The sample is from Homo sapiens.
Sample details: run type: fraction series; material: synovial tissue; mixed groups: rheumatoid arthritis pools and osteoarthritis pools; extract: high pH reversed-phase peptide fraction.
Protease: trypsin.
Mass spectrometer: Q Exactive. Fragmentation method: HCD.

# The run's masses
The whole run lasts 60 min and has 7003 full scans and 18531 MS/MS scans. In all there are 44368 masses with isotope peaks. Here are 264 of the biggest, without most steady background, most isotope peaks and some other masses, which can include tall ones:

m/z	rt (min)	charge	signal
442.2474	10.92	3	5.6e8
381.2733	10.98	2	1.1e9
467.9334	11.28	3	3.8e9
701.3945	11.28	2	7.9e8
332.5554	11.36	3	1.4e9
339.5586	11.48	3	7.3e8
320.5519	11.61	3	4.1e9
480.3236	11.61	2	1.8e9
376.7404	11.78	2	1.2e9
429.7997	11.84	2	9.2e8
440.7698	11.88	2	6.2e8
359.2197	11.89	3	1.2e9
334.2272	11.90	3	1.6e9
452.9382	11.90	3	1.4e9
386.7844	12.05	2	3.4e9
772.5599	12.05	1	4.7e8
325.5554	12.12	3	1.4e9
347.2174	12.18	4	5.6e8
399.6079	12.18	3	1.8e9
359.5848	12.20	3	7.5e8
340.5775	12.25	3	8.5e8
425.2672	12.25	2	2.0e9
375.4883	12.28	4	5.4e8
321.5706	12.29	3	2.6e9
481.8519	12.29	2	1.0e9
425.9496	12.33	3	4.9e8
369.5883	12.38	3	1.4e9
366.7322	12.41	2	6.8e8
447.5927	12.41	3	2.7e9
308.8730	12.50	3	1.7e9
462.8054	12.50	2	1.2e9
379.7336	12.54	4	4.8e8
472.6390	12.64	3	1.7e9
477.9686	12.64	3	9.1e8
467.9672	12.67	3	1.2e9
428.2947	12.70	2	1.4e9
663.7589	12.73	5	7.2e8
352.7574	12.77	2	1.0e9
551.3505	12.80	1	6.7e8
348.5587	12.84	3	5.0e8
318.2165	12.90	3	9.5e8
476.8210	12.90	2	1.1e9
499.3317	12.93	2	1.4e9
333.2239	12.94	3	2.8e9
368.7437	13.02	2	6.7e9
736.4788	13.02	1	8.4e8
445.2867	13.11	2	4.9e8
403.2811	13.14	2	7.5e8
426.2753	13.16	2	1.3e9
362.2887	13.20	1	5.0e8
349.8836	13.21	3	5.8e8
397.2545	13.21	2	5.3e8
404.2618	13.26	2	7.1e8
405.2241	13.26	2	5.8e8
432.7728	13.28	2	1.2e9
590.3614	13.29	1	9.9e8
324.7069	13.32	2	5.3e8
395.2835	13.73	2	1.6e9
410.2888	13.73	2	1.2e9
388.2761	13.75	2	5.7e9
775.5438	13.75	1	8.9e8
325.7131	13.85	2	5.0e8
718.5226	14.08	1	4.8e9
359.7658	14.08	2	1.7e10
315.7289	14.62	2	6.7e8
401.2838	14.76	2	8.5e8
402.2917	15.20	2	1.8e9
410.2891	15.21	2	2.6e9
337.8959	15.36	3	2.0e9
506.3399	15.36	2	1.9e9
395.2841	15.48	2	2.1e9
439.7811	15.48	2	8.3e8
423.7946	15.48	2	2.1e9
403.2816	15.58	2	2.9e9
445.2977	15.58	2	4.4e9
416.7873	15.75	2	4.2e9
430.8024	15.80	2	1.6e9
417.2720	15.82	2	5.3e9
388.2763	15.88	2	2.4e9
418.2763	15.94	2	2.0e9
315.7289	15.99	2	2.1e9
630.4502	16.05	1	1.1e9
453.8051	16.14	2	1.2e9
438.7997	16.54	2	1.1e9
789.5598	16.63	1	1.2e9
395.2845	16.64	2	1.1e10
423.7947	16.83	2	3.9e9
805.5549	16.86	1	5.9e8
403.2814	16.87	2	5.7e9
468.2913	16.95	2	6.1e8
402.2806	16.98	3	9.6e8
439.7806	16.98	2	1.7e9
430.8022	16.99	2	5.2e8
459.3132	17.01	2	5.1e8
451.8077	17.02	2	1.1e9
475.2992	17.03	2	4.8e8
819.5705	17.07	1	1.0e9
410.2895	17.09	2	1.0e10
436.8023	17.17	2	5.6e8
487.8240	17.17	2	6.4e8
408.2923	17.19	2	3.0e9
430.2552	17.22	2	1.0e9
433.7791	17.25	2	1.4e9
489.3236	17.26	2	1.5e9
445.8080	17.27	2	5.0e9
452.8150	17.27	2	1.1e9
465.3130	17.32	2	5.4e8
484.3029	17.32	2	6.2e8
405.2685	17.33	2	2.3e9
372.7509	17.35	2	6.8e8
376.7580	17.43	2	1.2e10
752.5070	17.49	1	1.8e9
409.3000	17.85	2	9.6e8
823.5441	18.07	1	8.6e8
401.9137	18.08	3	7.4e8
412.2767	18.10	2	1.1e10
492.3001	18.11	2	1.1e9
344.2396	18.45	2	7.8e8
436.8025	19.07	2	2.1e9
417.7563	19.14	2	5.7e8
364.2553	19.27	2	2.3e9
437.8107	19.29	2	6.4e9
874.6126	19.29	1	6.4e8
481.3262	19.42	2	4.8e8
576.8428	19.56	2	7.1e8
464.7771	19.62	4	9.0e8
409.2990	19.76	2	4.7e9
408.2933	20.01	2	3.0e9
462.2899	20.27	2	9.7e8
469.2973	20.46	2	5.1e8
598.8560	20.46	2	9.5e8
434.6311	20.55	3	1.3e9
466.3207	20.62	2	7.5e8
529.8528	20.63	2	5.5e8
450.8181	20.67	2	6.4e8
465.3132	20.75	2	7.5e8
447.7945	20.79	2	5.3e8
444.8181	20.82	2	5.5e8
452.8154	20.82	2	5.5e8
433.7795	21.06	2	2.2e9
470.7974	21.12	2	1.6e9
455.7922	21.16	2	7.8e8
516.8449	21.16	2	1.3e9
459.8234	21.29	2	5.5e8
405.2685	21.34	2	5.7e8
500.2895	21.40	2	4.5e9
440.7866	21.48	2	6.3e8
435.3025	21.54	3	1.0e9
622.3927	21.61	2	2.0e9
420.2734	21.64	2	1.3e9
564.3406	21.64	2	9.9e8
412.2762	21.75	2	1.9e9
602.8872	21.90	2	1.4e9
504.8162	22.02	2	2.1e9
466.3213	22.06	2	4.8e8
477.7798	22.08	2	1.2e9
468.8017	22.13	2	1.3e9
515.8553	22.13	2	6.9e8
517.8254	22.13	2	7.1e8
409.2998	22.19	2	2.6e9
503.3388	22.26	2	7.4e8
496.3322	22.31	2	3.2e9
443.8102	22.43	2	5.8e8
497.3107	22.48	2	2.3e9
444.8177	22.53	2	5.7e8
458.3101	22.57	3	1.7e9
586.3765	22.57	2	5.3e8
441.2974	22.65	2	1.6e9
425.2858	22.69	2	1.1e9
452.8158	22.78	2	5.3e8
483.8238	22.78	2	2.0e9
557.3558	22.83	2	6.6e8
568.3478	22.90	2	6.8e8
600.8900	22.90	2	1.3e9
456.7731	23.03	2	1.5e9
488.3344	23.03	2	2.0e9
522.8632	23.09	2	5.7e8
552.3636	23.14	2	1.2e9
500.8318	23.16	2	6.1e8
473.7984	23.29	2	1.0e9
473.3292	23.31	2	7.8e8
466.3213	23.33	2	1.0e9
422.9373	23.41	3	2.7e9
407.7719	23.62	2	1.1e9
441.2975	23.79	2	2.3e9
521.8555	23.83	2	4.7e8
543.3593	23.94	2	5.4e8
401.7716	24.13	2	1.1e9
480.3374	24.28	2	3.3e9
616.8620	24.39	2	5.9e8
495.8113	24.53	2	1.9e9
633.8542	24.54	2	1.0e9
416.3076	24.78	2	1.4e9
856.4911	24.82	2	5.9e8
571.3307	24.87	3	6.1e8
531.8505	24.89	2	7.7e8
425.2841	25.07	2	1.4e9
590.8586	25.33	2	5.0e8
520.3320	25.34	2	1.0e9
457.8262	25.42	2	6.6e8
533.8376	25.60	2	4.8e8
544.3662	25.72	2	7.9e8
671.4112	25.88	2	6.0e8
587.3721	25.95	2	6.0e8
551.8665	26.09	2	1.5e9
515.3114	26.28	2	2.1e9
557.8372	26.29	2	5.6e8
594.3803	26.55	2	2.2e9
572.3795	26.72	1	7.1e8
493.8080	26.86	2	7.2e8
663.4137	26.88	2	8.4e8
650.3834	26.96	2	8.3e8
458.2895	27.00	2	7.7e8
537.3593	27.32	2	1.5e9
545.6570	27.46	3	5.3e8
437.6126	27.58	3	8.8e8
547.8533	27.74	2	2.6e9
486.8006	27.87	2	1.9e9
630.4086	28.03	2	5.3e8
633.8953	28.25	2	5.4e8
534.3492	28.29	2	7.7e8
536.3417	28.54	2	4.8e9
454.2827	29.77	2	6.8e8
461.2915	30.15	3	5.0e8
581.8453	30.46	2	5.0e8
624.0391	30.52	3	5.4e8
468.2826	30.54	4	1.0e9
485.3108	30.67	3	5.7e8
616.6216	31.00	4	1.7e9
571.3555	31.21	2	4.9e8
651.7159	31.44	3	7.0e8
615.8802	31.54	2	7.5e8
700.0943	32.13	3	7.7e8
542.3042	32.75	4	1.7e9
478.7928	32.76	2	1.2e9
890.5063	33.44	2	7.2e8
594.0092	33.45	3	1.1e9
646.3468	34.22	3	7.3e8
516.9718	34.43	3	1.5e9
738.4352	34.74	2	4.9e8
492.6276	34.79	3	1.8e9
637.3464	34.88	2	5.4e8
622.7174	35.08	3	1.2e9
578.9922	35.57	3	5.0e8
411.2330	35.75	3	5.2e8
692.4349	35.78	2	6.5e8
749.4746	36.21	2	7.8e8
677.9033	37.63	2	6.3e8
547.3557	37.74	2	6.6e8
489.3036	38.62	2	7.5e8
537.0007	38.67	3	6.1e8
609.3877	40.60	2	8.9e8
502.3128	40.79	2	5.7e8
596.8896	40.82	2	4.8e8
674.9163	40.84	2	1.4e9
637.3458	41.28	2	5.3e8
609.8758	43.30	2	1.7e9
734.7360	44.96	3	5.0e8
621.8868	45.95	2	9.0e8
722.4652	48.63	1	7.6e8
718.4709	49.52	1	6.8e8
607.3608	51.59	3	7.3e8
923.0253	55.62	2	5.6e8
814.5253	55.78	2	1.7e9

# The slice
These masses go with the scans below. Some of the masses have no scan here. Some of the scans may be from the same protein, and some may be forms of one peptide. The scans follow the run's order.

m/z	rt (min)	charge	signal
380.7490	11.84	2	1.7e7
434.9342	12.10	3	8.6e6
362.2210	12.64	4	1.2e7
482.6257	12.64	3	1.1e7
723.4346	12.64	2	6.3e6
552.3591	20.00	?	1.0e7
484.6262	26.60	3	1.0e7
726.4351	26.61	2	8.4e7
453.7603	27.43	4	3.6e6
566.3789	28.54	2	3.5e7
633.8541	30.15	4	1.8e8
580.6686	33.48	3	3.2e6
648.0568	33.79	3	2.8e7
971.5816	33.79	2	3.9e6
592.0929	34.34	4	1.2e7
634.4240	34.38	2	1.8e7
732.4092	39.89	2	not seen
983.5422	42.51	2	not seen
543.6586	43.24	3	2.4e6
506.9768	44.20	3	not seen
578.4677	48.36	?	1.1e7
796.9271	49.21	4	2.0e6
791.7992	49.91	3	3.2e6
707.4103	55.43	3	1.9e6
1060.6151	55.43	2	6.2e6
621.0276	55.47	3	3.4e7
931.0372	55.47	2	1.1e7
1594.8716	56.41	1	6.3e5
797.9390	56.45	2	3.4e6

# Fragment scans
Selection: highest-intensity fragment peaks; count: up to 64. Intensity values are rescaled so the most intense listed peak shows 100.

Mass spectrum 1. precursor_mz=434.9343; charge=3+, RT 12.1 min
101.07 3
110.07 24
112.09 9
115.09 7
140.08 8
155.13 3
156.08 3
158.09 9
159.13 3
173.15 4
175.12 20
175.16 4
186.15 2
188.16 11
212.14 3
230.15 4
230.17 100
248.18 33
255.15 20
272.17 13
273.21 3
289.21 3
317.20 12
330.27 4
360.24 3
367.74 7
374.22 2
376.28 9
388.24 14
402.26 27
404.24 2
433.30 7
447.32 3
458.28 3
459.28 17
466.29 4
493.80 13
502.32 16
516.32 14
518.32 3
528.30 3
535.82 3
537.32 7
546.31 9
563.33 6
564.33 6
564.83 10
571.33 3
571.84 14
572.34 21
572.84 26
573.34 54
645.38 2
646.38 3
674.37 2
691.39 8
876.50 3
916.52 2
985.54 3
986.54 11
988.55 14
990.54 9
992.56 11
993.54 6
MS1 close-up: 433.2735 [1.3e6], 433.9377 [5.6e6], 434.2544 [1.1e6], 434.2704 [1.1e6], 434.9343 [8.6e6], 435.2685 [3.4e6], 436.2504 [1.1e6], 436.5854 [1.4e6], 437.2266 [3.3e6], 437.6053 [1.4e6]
Explained peaks:
  101.07 imm Q
  112.09 imm R-NH3
  158.09 y(1)-NH3
  175.12 y(1)
  230.17 cleaved tag
  255.15 y(2)-NH3
  272.17 y(2)
  289.21 a(1)
  317.20 b(1)
  360.24 a(2)
  388.24 b(2)
  458.28 y(6)++
  459.28 b(3)
  493.80 y(7)++
  516.32 b(6)++
  518.32 a(4)
  528.30 b(4)-H2O
  546.31 b(4)
  646.38 a(5)
  674.37 b(5)
Shortlist:
1) (tmt)-SAASQK(tmt)PR (99%)

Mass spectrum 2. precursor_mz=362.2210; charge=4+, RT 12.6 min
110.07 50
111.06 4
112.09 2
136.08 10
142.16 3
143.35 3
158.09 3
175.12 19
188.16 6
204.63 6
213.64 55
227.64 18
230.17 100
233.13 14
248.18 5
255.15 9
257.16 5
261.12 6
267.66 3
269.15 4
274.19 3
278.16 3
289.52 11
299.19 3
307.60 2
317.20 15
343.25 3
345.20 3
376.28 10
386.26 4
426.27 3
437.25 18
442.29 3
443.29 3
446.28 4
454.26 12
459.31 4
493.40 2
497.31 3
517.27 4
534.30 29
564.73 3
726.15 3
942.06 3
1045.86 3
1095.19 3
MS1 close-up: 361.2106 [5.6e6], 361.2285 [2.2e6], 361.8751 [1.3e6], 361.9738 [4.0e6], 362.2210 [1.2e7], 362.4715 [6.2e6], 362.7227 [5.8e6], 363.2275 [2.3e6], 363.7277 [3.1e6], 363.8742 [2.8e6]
Explained peaks:
  110.07 imm H
  112.09 imm R-NH3
  136.08 imm Y
  158.09 y(1)-NH3
  175.12 y(1)
  227.64 b(2)++
  230.17 cleaved tag
  233.13 internal-PY-CO
  257.16 y(2)-NH3
  261.12 internal-PY
  267.66 y(4)++
  269.15 b(3)-H2O++
  274.19 y(2)
  278.16 b(3)++
  317.20 b(1)
  426.27 a(2)
  437.25 y(3)
  446.28 y(5)++
  454.26 b(2)
  459.31 internal-TK(tmt)
  517.27 y(4)-NH3
  534.30 y(4)
Shortlist:
1) (tmt)-SHTK(tmt)PYVR (99%)

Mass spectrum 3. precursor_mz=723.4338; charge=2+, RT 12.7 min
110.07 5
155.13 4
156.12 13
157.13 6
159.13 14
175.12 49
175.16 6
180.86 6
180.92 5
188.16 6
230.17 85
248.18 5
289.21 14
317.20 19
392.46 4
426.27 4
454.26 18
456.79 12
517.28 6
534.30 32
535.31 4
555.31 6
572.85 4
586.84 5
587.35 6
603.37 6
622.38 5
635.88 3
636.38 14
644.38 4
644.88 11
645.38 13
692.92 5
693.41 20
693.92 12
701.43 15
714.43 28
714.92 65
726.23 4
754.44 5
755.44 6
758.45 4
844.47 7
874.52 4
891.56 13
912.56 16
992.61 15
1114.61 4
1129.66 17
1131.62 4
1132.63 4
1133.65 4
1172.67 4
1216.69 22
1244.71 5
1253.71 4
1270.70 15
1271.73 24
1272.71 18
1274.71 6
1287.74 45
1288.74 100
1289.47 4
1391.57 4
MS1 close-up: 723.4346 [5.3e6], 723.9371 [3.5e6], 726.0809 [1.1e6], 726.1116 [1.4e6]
The same neutral mass as scan 2, at another charge and at about the same time. The peaks in common include scan 2's b(1), b(2), y(1) and y(4).
Explained peaks:
  110.07 imm H
  175.12 y(1)
  230.17 cleaved tag
  289.21 a(1)
  317.20 b(1)
  426.27 a(2)
  454.26 b(2)
  456.79 b(4)++
  517.28 y(4)-NH3
  534.30 y(4)
  555.31 b(3)
  586.84 b(6)++
  587.35 b(6)++ isotope
  636.38 b(7)++
  714.43 p-H2O++
  714.92 p-NH3++
  874.52 y(5)-NH3
  891.56 y(5)
  912.56 b(4)
  992.61 y(6)
  1129.66 y(7)
  1172.67 b(6)
  1271.73 b(7)
Shortlist:
1) (tmt)-SHTK(tmt)PYVR (99%)

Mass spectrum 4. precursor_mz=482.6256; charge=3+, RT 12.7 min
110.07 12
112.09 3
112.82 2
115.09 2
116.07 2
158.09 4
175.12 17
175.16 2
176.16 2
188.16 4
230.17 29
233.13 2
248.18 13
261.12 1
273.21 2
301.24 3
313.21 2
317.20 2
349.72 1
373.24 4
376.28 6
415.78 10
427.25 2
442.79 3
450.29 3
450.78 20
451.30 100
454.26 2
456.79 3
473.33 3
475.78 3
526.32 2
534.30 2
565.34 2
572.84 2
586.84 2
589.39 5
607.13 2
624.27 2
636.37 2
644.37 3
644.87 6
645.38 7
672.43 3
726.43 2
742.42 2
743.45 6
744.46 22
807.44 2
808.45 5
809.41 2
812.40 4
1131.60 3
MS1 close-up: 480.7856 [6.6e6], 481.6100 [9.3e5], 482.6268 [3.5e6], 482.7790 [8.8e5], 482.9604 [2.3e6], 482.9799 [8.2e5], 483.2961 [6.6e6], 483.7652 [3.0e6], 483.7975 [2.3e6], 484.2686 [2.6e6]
The same neutral mass as scan 2, at another charge and at about the same time. Recurring here: scan 2's b(1), b(2), y(1) and y(4).
Explained peaks:
  110.07 imm H
  112.09 imm R-NH3
  158.09 y(1)-NH3
  175.12 y(1)
  230.17 cleaved tag
  317.20 b(1)
  454.26 b(2)
  456.79 b(4)++
  534.30 y(4)
  565.34 y(7)++
  586.84 b(6)++
  636.37 b(7)++
Shortlist:
1) (tmt)-SHTK(tmt)PYVR (70%)
2) anything else (30%)

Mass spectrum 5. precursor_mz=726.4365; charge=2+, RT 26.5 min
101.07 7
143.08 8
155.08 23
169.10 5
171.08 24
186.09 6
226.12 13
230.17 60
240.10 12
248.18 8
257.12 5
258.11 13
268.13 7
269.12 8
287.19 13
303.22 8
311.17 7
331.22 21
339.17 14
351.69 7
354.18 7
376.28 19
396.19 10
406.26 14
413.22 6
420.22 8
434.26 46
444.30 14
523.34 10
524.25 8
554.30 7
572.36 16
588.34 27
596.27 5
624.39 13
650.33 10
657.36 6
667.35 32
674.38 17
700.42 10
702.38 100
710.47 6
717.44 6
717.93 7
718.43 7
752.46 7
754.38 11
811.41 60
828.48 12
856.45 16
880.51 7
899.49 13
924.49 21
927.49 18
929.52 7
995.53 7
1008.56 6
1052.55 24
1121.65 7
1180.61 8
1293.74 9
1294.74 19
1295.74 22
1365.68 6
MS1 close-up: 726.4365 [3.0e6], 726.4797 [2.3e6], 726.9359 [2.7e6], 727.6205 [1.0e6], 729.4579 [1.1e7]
Explained peaks:
  101.07 imm Q
  230.17 cleaved tag
  303.22 a(1)
  331.22 b(1)
  376.28 y(1)
  444.30 b(2)
  523.34 y(2)
  572.36 b(3)
  624.39 y(3)
  700.42 b(4)
  717.93 p-NH3++
  718.43 p-NH3++ isotope
  828.48 b(5)
  880.51 y(5)
  929.52 b(6)
  1008.56 y(6)
  1121.65 y(7)
Shortlist:
1) (tmt)-TLQQQTFK(tmt) (99%)

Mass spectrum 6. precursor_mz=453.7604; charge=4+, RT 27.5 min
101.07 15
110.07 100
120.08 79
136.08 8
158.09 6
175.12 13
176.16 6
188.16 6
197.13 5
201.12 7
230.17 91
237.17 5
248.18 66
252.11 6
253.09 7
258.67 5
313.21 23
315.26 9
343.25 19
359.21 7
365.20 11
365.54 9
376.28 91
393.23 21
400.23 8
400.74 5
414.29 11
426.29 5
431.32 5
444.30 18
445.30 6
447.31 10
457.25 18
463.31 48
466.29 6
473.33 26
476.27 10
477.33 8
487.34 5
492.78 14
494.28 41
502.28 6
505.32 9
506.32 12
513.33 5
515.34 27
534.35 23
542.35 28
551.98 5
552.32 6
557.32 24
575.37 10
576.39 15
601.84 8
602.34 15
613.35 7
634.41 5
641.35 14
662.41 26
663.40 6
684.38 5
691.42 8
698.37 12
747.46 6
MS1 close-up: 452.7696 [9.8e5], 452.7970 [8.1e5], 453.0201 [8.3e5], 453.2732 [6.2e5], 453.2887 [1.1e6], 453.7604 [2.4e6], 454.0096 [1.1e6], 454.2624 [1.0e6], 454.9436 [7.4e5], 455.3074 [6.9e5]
Explained peaks:
  110.07 imm H
  120.08 imm F
  201.12 internal-LS
  230.17 cleaved tag
  252.11 internal-HN
  253.09 internal-HD
  315.26 a(1)
  343.25 b(1)
  376.28 y(1)
  400.23 b(5)++
  426.29 b(2)-H2O
  444.30 b(2)
  445.30 y(2)-H2O
  457.25 b(6)++
  463.31 y(2)
  487.34 a(3)
  492.78 b(7)++
  515.34 b(3)
  576.39 y(3)
  662.41 b(4)
  691.42 y(4)
Shortlist:
1) (tmt)-ITAFHNAHDLSK(tmt) (99%)

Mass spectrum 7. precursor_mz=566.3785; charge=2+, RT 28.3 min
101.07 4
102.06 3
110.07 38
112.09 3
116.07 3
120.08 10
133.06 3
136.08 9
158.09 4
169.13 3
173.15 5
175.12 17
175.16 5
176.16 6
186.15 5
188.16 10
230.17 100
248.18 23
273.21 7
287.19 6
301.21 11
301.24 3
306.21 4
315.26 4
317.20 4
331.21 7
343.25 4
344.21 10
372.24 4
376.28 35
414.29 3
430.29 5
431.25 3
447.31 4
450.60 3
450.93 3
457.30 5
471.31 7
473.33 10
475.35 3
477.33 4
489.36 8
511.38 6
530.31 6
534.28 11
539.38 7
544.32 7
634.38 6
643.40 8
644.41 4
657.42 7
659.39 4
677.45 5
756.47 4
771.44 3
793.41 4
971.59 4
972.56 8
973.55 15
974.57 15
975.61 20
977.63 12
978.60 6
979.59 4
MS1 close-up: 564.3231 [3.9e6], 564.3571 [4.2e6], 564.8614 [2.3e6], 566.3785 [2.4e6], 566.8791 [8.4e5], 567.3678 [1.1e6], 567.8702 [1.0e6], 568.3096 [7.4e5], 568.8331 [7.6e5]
Explained peaks:
  230.17 cleaved tag
  273.21 a(1)
  301.21 b(1)
  372.24 b(2)
  376.28 y(1)
  489.36 y(2)
  643.40 b(5)
  756.47 b(6)
Shortlist:
1) (tmt)-AAAVTLK(tmt) (30%)
2) anything else (70%)

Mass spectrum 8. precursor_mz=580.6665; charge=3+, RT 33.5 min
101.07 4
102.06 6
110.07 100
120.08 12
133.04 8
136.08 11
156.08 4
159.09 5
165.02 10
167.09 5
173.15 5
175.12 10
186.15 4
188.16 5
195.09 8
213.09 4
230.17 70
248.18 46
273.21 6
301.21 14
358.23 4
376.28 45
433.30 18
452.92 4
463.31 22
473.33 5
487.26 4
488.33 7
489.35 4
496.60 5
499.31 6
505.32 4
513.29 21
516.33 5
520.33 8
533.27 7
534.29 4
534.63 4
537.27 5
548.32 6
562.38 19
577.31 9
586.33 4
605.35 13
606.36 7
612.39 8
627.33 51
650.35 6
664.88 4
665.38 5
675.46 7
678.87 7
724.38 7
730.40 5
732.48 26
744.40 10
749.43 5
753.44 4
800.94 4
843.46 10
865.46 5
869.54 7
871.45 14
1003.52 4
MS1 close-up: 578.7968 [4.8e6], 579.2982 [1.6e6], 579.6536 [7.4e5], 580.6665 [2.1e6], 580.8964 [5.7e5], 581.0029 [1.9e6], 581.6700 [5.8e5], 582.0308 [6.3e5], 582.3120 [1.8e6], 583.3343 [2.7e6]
Explained peaks:
  110.07 imm H
  120.08 imm F
  167.09 internal-HG-CO
  195.09 internal-HG
  213.09 internal-PD
  230.17 cleaved tag
  273.21 a(1)
  301.21 b(1)
  358.23 y(5)-NH3++
  376.28 y(1)
  463.31 y(2)
  513.29 b(3)
  533.27 b(8)++
  548.32 y(8)-H2O++
  562.38 y(3)
  627.33 b(4)
  675.46 y(4)
  724.38 b(5)
  732.48 y(5)
  843.46 a(6)
  869.54 y(6)
  871.45 b(6)
Shortlist:
1) (tmt)-APDNPFHGIVSK(tmt) (99%)

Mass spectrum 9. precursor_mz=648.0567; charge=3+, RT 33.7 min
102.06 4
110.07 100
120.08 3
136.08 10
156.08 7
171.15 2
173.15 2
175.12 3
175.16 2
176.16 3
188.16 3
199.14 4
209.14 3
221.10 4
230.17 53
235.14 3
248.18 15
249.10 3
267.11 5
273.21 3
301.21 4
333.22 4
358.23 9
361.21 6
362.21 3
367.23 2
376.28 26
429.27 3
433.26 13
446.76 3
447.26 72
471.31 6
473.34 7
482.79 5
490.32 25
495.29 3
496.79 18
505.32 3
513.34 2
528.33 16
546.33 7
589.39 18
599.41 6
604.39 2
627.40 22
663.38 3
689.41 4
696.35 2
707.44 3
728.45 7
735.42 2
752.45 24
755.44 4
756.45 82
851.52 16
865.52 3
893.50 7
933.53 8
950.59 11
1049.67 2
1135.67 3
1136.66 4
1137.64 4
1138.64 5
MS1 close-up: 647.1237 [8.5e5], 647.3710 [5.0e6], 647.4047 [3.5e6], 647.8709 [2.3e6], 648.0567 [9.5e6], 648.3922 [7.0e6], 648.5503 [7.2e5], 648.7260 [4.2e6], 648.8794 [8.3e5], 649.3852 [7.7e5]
Explained peaks:
  102.06 imm E
  110.07 imm H
  136.08 imm Y
  171.15 internal-VV-CO
  199.14 internal-VV
  230.17 cleaved tag
  249.10 internal-EH-H2O
  267.11 internal-EH
  358.23 b(1)
  362.21 internal-VVY
  376.28 y(1)
  447.26 b(6)++
  471.31 b(2)
  490.32 y(2)
  496.79 b(7)++
  528.33 b(3)
  546.33 b(8)++
  589.39 y(3)
  599.41 a(4)
  627.40 b(4)
  728.45 a(5)
  735.42 y(4)-NH3
  752.45 y(4)
  756.45 b(5)
  851.52 y(5)
  893.50 b(6)
  950.59 y(6)
Shortlist:
1) (tmt)-QIGVEHVVVYVNK(tmt) (99%)

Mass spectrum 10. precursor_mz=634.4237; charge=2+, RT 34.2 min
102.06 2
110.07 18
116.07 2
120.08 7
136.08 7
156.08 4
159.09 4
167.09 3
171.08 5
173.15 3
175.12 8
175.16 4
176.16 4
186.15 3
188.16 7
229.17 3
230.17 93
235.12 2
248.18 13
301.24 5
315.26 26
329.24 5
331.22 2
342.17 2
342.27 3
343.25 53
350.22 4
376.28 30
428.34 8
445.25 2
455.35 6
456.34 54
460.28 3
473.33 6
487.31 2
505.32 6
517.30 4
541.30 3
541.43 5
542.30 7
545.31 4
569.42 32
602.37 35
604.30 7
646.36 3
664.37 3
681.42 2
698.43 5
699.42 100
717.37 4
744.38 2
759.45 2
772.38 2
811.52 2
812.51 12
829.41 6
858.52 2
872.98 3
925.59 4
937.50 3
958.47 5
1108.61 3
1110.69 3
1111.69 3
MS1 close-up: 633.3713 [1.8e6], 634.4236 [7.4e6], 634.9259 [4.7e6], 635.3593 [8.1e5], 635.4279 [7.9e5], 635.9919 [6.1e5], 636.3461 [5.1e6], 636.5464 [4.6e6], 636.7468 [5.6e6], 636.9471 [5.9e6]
Explained peaks:
  102.06 imm E
  230.17 cleaved tag
  315.26 a(1)
  343.25 b(1)
  350.22 y(4)++
  376.28 y(1)
  428.34 a(2)
  456.34 b(2)
  487.31 y(2)-H2O
  505.32 y(2)
  541.43 a(3)
  569.42 b(3)
  602.37 y(3)
  681.42 y(4)-H2O
  699.42 y(4)
  812.51 y(5)
  925.59 y(6)
Shortlist:
1) (tmt)-IILPPEK(tmt) (99%)

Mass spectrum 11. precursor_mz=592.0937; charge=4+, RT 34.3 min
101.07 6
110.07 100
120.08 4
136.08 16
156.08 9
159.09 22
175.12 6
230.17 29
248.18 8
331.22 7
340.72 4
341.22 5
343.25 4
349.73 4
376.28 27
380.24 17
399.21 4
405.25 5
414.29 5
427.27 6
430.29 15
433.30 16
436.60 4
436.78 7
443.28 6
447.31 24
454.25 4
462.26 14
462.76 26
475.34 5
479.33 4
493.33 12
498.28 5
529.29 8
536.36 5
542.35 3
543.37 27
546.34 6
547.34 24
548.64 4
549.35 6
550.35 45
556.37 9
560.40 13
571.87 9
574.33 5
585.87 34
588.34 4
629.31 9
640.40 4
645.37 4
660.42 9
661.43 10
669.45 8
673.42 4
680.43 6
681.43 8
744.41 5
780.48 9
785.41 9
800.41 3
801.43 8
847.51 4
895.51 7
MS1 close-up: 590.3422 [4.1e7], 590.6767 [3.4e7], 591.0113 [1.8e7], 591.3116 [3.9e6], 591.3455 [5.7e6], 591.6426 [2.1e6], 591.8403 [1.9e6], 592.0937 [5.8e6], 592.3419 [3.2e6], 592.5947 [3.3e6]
Explained peaks:
  110.07 imm H
  136.08 imm Y
  230.17 cleaved tag
  341.22 internal-LLN
  376.28 y(1)
  380.24 b(3)++
  430.29 y(2)-NH3
  436.60 b(8)+++
  436.78 b(4)++
  447.31 y(2)
  493.33 b(5)++
  529.29 b(10)+++
  543.37 y(3)-NH3
  550.35 b(6)++
  560.40 y(3)
  585.87 b(7)++
  780.48 y(5)
  895.51 y(6)
Shortlist:
1) (tmt)-K(tmt)GDLLNAHYDGYLAK(tmt) (99%)

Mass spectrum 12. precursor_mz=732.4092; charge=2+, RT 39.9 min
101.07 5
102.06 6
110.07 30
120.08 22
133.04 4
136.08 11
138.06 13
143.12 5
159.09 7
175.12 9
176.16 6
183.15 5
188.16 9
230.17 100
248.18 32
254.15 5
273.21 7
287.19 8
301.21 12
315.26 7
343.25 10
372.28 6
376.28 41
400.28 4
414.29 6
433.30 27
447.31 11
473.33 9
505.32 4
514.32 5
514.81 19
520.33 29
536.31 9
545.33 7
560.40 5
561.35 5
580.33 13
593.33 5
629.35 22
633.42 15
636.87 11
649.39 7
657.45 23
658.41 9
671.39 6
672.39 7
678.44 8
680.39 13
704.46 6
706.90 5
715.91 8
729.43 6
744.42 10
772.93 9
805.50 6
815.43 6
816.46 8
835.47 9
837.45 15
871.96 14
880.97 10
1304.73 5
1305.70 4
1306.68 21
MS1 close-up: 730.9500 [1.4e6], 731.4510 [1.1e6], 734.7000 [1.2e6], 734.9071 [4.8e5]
Explained peaks:
  133.04 imm C(cam)
  159.09 imm W
  230.17 cleaved tag
  287.19 b(1)
  372.28 a(2)
  376.28 y(1)
  400.28 b(2)
  514.32 b(3)
  536.31 y(2)
  629.35 b(4)
  649.39 y(3)
  815.43 b(5)
  835.47 y(4)
Shortlist:
1) (tmt)-GINDWLC(cam)K(tmt) (99%)

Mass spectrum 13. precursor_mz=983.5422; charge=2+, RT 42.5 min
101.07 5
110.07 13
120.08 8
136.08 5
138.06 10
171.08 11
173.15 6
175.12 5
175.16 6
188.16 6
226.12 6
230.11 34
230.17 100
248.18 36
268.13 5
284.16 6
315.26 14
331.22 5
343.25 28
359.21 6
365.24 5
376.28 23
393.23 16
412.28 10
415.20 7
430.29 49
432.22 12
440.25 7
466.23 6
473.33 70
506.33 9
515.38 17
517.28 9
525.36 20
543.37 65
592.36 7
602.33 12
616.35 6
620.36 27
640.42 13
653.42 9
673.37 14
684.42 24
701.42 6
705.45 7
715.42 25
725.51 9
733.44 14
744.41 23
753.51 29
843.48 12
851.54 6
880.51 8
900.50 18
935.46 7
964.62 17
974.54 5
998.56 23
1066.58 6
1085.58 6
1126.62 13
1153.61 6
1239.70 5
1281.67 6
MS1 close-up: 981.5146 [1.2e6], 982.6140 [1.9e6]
Explained peaks:
  101.07 imm Q
  120.08 imm F
  136.08 imm Y
  230.17 cleaved tag
  365.24 a(1)
  376.28 y(1)
  393.23 b(1)
  432.22 internal-NIFG
  473.33 y(2)
  506.33 b(2)
  592.36 a(3)
  620.36 b(3)
  673.37 y(10)++
  684.42 y(4)
  705.45 a(4)
  733.44 b(4)
  880.51 b(5)
  974.54 p-NH3++
  1066.58 b(7)
  1085.58 y(8)
  1153.61 b(8)
  1281.67 b(9)
Shortlist:
1) (tmt)-YLNIFGESQPNPK(tmt) selected as M+1 (85%)
2) anything else (15%)

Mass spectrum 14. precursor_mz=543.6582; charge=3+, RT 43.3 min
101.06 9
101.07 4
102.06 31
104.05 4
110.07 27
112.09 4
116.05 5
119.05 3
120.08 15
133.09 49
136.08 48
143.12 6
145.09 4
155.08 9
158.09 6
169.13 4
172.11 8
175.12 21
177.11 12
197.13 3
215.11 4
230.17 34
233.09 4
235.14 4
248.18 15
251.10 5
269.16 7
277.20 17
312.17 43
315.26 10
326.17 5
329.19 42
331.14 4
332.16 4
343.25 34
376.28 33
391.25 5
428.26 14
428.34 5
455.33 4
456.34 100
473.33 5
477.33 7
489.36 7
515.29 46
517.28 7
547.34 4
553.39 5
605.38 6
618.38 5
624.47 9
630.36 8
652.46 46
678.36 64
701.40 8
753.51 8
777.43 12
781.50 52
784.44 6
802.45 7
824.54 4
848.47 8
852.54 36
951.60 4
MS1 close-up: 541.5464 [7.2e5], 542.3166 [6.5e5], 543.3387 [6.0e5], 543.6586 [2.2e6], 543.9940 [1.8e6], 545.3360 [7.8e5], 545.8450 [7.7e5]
Explained peaks:
  102.06 imm E
  112.09 imm R-NH3
  136.08 imm Y
  155.08 internal-PG
  158.09 y(1)-NH3
  169.13 internal-PV-CO
  175.12 y(1)
  197.13 internal-PV
  215.11 y(2)-NH3
  230.17 cleaved tag
  233.09 internal-YS-H2O
  251.10 internal-YS
  312.17 y(3)-NH3
  315.26 a(1)
  326.17 internal-PVE
  329.19 y(3)
  343.25 b(1)
  428.26 y(4)
  428.34 a(2)
  456.34 b(2)
  515.29 y(5)
  553.39 b(3)
  624.47 a(4)
  652.46 b(4)
  678.36 y(6)
  753.51 a(5)
  777.43 y(7)
  781.50 b(5)
  824.54 a(6)
  848.47 y(8)
  852.54 b(6)
Shortlist:
1) (tmt)-LLPVEAVYSVPGR (99%)

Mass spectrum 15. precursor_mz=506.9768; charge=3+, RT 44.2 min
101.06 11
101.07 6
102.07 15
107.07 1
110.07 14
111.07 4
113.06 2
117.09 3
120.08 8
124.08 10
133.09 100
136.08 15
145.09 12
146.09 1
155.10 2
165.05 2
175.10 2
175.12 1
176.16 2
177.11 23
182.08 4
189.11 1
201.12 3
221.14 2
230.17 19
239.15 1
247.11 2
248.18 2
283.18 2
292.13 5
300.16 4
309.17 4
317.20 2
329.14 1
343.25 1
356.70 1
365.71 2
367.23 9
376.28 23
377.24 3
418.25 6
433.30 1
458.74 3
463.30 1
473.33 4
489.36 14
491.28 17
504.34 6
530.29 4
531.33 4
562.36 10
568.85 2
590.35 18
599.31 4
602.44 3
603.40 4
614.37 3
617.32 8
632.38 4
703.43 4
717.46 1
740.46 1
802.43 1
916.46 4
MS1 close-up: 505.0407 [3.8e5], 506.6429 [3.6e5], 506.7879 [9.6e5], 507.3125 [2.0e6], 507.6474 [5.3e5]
Explained peaks:
  110.07 imm H
  136.08 imm Y
  230.17 cleaved tag
  300.16 b(3)-H2O++
  309.17 b(3)++
  356.70 b(4)-H2O++
  365.71 b(4)++
  367.23 b(1)
  376.28 y(1)
  458.74 b(6)++
  489.36 y(2)
  530.29 b(2)
  599.31 b(3)-H2O
  602.44 y(3)
  617.32 b(3)
  717.46 y(4)
  916.46 b(6)
Shortlist:
1) (tmt)-HYSLADLLK(tmt) selected as M+1 (99%)

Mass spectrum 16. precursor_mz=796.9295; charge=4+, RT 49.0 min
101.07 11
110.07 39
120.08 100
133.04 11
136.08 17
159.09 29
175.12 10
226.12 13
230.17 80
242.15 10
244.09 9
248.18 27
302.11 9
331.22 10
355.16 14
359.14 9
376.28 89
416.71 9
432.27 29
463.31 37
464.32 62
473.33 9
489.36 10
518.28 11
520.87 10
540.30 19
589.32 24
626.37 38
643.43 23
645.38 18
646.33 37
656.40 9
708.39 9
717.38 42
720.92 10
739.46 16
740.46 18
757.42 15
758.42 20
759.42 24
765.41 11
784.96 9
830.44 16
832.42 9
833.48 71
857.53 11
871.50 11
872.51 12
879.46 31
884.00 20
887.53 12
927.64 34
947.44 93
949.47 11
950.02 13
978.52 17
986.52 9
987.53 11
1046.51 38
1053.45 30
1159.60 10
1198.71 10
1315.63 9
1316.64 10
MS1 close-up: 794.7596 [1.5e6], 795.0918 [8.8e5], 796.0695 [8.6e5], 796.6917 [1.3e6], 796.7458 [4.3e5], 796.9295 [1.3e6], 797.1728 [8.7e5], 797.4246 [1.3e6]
Explained peaks:
  101.07 imm Q
  159.09 imm W
  230.17 cleaved tag
  355.16 internal-PQE
  359.14 internal-GWD
  376.28 y(1)
  518.28 b(4)
  589.32 b(5)
  645.38 y(4)
  646.33 b(6)
  656.40 y(10)++
  720.92 y(11)++
  784.96 y(12)++
  832.42 b(7)
  833.48 y(13)++
  884.00 y(14)++
  947.44 b(8)
  1046.51 b(9)
  1159.60 b(10)
  1198.71 y(9)
Shortlist:
1) (tmt)-GSGSAGWDVIQMTPQEIAVNLRPGDK(tmt) (99%)

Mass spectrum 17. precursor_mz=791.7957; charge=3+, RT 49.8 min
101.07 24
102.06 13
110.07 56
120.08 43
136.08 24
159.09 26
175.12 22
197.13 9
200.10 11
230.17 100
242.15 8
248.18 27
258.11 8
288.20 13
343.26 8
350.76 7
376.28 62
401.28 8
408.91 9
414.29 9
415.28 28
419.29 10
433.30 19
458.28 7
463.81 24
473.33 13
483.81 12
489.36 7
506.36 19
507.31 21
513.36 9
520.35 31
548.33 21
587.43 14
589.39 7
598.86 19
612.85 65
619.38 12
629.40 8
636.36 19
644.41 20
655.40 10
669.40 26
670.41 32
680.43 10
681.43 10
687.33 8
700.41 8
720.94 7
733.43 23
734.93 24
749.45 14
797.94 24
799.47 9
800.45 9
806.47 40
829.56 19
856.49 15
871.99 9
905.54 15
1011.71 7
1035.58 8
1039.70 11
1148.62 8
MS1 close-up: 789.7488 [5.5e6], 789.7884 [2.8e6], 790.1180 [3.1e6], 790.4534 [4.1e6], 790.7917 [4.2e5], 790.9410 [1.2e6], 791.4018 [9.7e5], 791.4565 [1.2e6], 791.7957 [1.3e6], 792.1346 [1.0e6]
Explained peaks:
  102.06 imm E
  159.09 imm W
  230.17 cleaved tag
  350.76 b(2)++
  376.28 y(1)
  415.28 b(3)++
  463.81 b(4)++
  507.31 y(2)
  520.35 b(5)++
  587.43 b(1)
  636.36 y(3)
  670.41 b(7)++
  734.93 b(8)++
  749.45 y(4)
  806.47 y(5)
  829.56 b(3)
  905.54 y(6)
  1039.70 b(5)
  1148.62 y(8)
Shortlist:
1) (tmt)-K(tmt)LEPIWNEVGLEMK(tmt) (90%)

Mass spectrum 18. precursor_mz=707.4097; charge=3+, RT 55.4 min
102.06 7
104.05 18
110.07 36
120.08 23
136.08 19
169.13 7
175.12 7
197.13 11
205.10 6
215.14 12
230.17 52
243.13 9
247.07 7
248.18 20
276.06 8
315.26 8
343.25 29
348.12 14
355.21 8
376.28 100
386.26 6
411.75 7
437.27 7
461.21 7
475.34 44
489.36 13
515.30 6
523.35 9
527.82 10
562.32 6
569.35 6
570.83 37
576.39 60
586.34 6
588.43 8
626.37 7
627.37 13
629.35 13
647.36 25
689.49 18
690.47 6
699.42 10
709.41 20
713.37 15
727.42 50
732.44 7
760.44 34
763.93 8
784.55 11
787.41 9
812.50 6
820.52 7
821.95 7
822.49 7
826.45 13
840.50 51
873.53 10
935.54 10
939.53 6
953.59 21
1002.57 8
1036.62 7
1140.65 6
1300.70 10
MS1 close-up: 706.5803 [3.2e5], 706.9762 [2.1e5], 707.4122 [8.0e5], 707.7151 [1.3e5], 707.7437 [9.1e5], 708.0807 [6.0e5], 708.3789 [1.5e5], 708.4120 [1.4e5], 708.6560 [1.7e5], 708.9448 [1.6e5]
Explained peaks:
  102.06 imm E
  104.05 imm M
  197.13 internal-TI-H2O
  215.14 internal-TI
  230.17 cleaved tag
  247.07 internal-MD
  315.26 a(1)
  343.25 b(1)
  348.12 internal-TMD
  376.28 y(1)
  461.21 internal-LTMD
  475.34 y(2)
  569.35 b(3)
  576.39 y(3)
  626.37 b(4)
  699.42 a(5)
  709.41 b(5)-H2O
  727.42 b(5)
  820.52 y(5)
  822.49 b(6)-H2O
  840.50 b(6)
  935.54 y(6)
  953.59 b(7)
  1036.62 b(8)-H2O
  1300.70 b(10)
Shortlist:
1) (tmt)-IPEGTILTMDMLTVK(tmt) (99%)

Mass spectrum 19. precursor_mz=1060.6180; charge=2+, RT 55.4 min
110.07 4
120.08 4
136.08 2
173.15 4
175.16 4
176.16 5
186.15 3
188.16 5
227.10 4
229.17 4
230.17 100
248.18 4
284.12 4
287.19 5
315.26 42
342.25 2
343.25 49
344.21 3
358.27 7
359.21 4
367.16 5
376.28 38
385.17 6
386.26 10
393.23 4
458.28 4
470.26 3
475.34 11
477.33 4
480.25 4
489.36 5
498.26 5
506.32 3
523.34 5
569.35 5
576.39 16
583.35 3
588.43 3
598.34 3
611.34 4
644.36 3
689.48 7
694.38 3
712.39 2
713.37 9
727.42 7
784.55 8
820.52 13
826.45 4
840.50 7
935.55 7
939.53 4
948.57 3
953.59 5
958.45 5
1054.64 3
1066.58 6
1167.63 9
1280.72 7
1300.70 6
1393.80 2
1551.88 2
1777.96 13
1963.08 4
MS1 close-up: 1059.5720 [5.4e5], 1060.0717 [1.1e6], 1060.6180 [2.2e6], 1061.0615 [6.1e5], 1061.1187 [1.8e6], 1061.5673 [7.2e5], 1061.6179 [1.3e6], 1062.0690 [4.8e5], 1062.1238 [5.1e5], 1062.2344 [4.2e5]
Same neutral mass as scan 18, in a different charge state and at about the same time. Shared peaks include scan 18's b(6), b(7), b(10), y(1), y(2), y(3), y(5) and y(6).
Explained peaks:
  227.10 internal-PE
  230.17 cleaved tag
  284.12 internal-PEG
  315.26 a(1)
  343.25 b(1)
  358.27 y(1)-H2O
  376.28 y(1)
  385.17 internal-PEGT
  475.34 y(2)
  498.26 internal-PEGTI
  569.35 b(3)
  576.39 y(3)
  611.34 internal-PEGTIL
  689.48 y(4)
  727.42 b(5)
  820.52 y(5)
  840.50 b(6)
  935.55 y(6)
  953.59 b(7)
  1054.64 b(8)
  1066.58 y(7)
  1167.63 y(8)
  1280.72 y(9)
  1300.70 b(10)
  1393.80 y(10)
  1551.88 y(12)
  1777.96 y(14)
Shortlist:
1) (tmt)-IPEGTILTMDMLTVK(tmt) (90%)

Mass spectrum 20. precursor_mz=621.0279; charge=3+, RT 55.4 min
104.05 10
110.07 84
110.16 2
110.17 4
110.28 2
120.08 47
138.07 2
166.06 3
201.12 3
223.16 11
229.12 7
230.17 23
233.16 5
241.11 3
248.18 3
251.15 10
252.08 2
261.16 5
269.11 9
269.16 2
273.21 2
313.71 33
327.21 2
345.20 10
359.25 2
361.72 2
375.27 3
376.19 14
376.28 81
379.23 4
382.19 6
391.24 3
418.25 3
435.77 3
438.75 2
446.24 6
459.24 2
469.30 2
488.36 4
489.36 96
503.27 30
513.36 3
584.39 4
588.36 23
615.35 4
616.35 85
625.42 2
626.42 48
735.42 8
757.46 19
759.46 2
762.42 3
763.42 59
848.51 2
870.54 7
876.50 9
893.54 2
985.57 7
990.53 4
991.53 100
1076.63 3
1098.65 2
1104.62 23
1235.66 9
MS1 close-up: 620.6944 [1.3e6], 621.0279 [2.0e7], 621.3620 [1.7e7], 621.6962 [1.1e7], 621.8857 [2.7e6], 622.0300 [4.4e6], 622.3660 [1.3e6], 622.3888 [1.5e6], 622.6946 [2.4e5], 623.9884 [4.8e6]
Explained peaks:
  104.05 imm M
  110.07 imm H
  120.08 imm F
  201.12 internal-LD-CO
  223.16 internal-HL-CO
  229.12 internal-LD
  230.17 cleaved tag
  233.16 internal-IF-CO
  241.11 internal-MH-CO
  251.15 internal-HL
  261.16 internal-IF
  269.11 internal-MH
  313.71 y(3)++
  345.20 b(1)
  359.25 y(1)-NH3
  376.19 internal-FLD
  376.28 y(1)
  379.23 y(4)++
  418.25 a(2)
  446.24 b(2)
  489.36 y(2)
  503.27 b(3)
  588.36 a(4)
  615.35 p-NH3+++
  616.35 b(4)
  626.42 y(3)
  735.42 a(5)
  757.46 y(4)
  763.42 b(5)
  848.51 a(6)
  870.54 y(5)
  876.50 b(6)
  985.57 y(6)
  991.53 b(7)
  1098.65 y(7)
  1104.62 b(8)
  1235.66 b(9)
Shortlist:
1) (tmt)-DTGIFLDLMHLK(tmt) (99%)

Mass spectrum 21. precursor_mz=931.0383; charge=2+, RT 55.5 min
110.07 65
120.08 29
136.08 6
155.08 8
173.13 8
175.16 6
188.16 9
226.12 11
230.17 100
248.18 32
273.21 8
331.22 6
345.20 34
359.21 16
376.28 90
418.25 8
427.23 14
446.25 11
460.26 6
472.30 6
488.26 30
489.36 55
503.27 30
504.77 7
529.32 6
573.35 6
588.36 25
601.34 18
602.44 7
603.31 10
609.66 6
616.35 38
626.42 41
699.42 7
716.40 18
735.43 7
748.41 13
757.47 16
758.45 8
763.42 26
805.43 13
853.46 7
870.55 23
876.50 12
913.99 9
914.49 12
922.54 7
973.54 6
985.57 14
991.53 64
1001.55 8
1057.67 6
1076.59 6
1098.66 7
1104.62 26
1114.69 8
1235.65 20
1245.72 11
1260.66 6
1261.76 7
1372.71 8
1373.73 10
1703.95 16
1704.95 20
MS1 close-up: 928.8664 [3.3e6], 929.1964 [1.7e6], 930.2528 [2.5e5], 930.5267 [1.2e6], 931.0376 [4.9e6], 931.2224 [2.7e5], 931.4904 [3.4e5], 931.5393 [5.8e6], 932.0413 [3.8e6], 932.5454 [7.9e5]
Same neutral mass as scan 20, at another charge and at about the same time. Shared peaks include that scan's b(9), y(1), y(2), y(3), y(4), y(5), y(6) and y(7).
Explained peaks:
  110.07 imm H
  120.08 imm F
  230.17 cleaved tag
  345.20 b(1)
  376.28 y(1)
  418.25 a(2)
  446.25 b(2)
  489.36 y(2)
  503.27 b(3)
  588.36 a(4)
  616.35 b(4)
  626.42 y(3)
  735.43 a(5)
  757.47 y(4)
  763.42 b(5)
  870.55 y(5)
  876.50 b(6)
  985.57 y(6)
  991.53 b(7)
  1098.66 y(7)
  1104.62 b(8)
  1235.65 b(9)
  1245.72 y(8)
  1372.71 b(10)
Shortlist:
1) (tmt)-DTGIFLDLMHLK(tmt) (99%)

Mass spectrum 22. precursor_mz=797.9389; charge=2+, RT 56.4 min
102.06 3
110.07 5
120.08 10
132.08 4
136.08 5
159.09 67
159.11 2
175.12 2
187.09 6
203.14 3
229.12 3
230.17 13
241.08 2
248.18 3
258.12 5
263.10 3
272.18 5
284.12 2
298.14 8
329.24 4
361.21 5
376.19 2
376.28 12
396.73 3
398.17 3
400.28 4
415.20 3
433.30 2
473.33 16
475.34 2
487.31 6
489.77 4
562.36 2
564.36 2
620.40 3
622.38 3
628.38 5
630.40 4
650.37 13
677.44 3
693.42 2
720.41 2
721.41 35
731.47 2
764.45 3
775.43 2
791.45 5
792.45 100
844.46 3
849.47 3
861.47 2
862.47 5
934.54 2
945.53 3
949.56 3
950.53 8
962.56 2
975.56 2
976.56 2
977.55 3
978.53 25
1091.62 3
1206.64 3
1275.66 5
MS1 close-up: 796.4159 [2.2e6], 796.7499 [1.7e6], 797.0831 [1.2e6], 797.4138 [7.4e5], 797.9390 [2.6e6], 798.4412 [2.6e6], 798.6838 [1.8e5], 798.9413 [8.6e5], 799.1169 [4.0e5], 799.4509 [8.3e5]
Explained peaks:
  136.08 imm Y
  159.09 imm W
  203.14 y(2)
  229.12 internal-ID
  230.17 cleaved tag
  258.12 internal-AW
  329.24 b(1)
  400.28 b(2)
  415.20 internal-WID
  487.31 b(3)
  622.38 a(4)
  650.37 b(4)
  693.42 a(5)
  721.41 b(5)
  764.45 a(6)
  792.45 b(6)
  950.53 a(7)
  978.53 b(7)
  1091.62 b(8)
  1206.64 b(9)
  1275.66 b(10)-H2O
Shortlist:
1) (tmt)-VASYAAWIDSVLA (99%)

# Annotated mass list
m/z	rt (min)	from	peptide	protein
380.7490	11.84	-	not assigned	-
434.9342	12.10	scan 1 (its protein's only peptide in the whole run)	(tmt)-SAASQK(tmt)PR	CTDSP1 (rests on one peptide)
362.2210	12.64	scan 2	(tmt)-SHTK(tmt)PYVR	RPL18
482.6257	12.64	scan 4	(tmt)-SHTK(tmt)PYVR (uncertain)	RPL18, if the peptide is right
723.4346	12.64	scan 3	(tmt)-SHTK(tmt)PYVR	RPL18
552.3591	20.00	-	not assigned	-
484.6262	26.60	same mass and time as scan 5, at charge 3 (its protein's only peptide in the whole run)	(tmt)-TLQQQTFK(tmt)	RAD23B (or a close relative) (rests on one peptide)
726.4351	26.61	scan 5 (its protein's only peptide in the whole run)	(tmt)-TLQQQTFK(tmt)	RAD23B (or a close relative) (rests on one peptide)
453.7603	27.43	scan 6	(tmt)-ITAFHNAHDLSK(tmt)	STAG2
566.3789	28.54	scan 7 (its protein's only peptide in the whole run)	(tmt)-AAAVTLK(tmt) (only a guess)	PDHX, if the peptide is right (rests on one peptide)
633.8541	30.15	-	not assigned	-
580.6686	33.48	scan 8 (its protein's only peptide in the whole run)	(tmt)-APDNPFHGIVSK(tmt)	VPS53 (rests on one peptide)
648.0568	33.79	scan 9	(tmt)-QIGVEHVVVYVNK(tmt)	TUFM
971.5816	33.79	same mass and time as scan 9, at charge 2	(tmt)-QIGVEHVVVYVNK(tmt)	TUFM
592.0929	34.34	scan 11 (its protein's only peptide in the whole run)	(tmt)-K(tmt)GDLLNAHYDGYLAK(tmt)	FKBP7 (rests on one peptide)
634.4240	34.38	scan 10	(tmt)-IILPPEK(tmt)	TUFM
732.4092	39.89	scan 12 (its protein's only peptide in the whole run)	(tmt)-GINDWLC(cam)K(tmt)	HHATL (rests on one peptide)
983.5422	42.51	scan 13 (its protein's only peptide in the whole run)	(tmt)-YLNIFGESQPNPK(tmt) selected as M+1	SLC25A13 (rests on one peptide)
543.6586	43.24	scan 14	(tmt)-LLPVEAVYSVPGR	TUFM
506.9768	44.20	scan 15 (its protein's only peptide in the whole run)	(tmt)-HYSLADLLK(tmt) selected as M+1	HHATL (rests on one peptide)
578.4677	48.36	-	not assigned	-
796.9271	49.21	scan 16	(tmt)-GSGSAGWDVIQMTPQEIAVNLRPGDK(tmt)	ITGB5
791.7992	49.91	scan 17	(tmt)-K(tmt)LEPIWNEVGLEMK(tmt)	TMX3
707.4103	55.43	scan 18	(tmt)-IPEGTILTMDMLTVK(tmt)	NANS
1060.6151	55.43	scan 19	(tmt)-IPEGTILTMDMLTVK(tmt)	NANS
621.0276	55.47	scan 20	(tmt)-DTGIFLDLMHLK(tmt)	XRCC6
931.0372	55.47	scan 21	(tmt)-DTGIFLDLMHLK(tmt)	XRCC6
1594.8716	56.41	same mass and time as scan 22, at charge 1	(tmt)-VASYAAWIDSVLA	CFD
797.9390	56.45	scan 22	(tmt)-VASYAAWIDSVLA	CFD

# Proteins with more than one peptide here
- Scans 9, 10 and 14: 3 peptides of Elongation factor Tu, mitochondrial (TUFM, P49411). These scans cover residues 173-185, 262-274 and 392-398 of its 455 residues.
- Scans 12 and 15: 2 peptides of Protein-cysteine N-palmitoyltransferase HHAT-like protein (HHATL, Q9HCP6). These scans cover residues 201-209 and 342-349 of its 504 residues.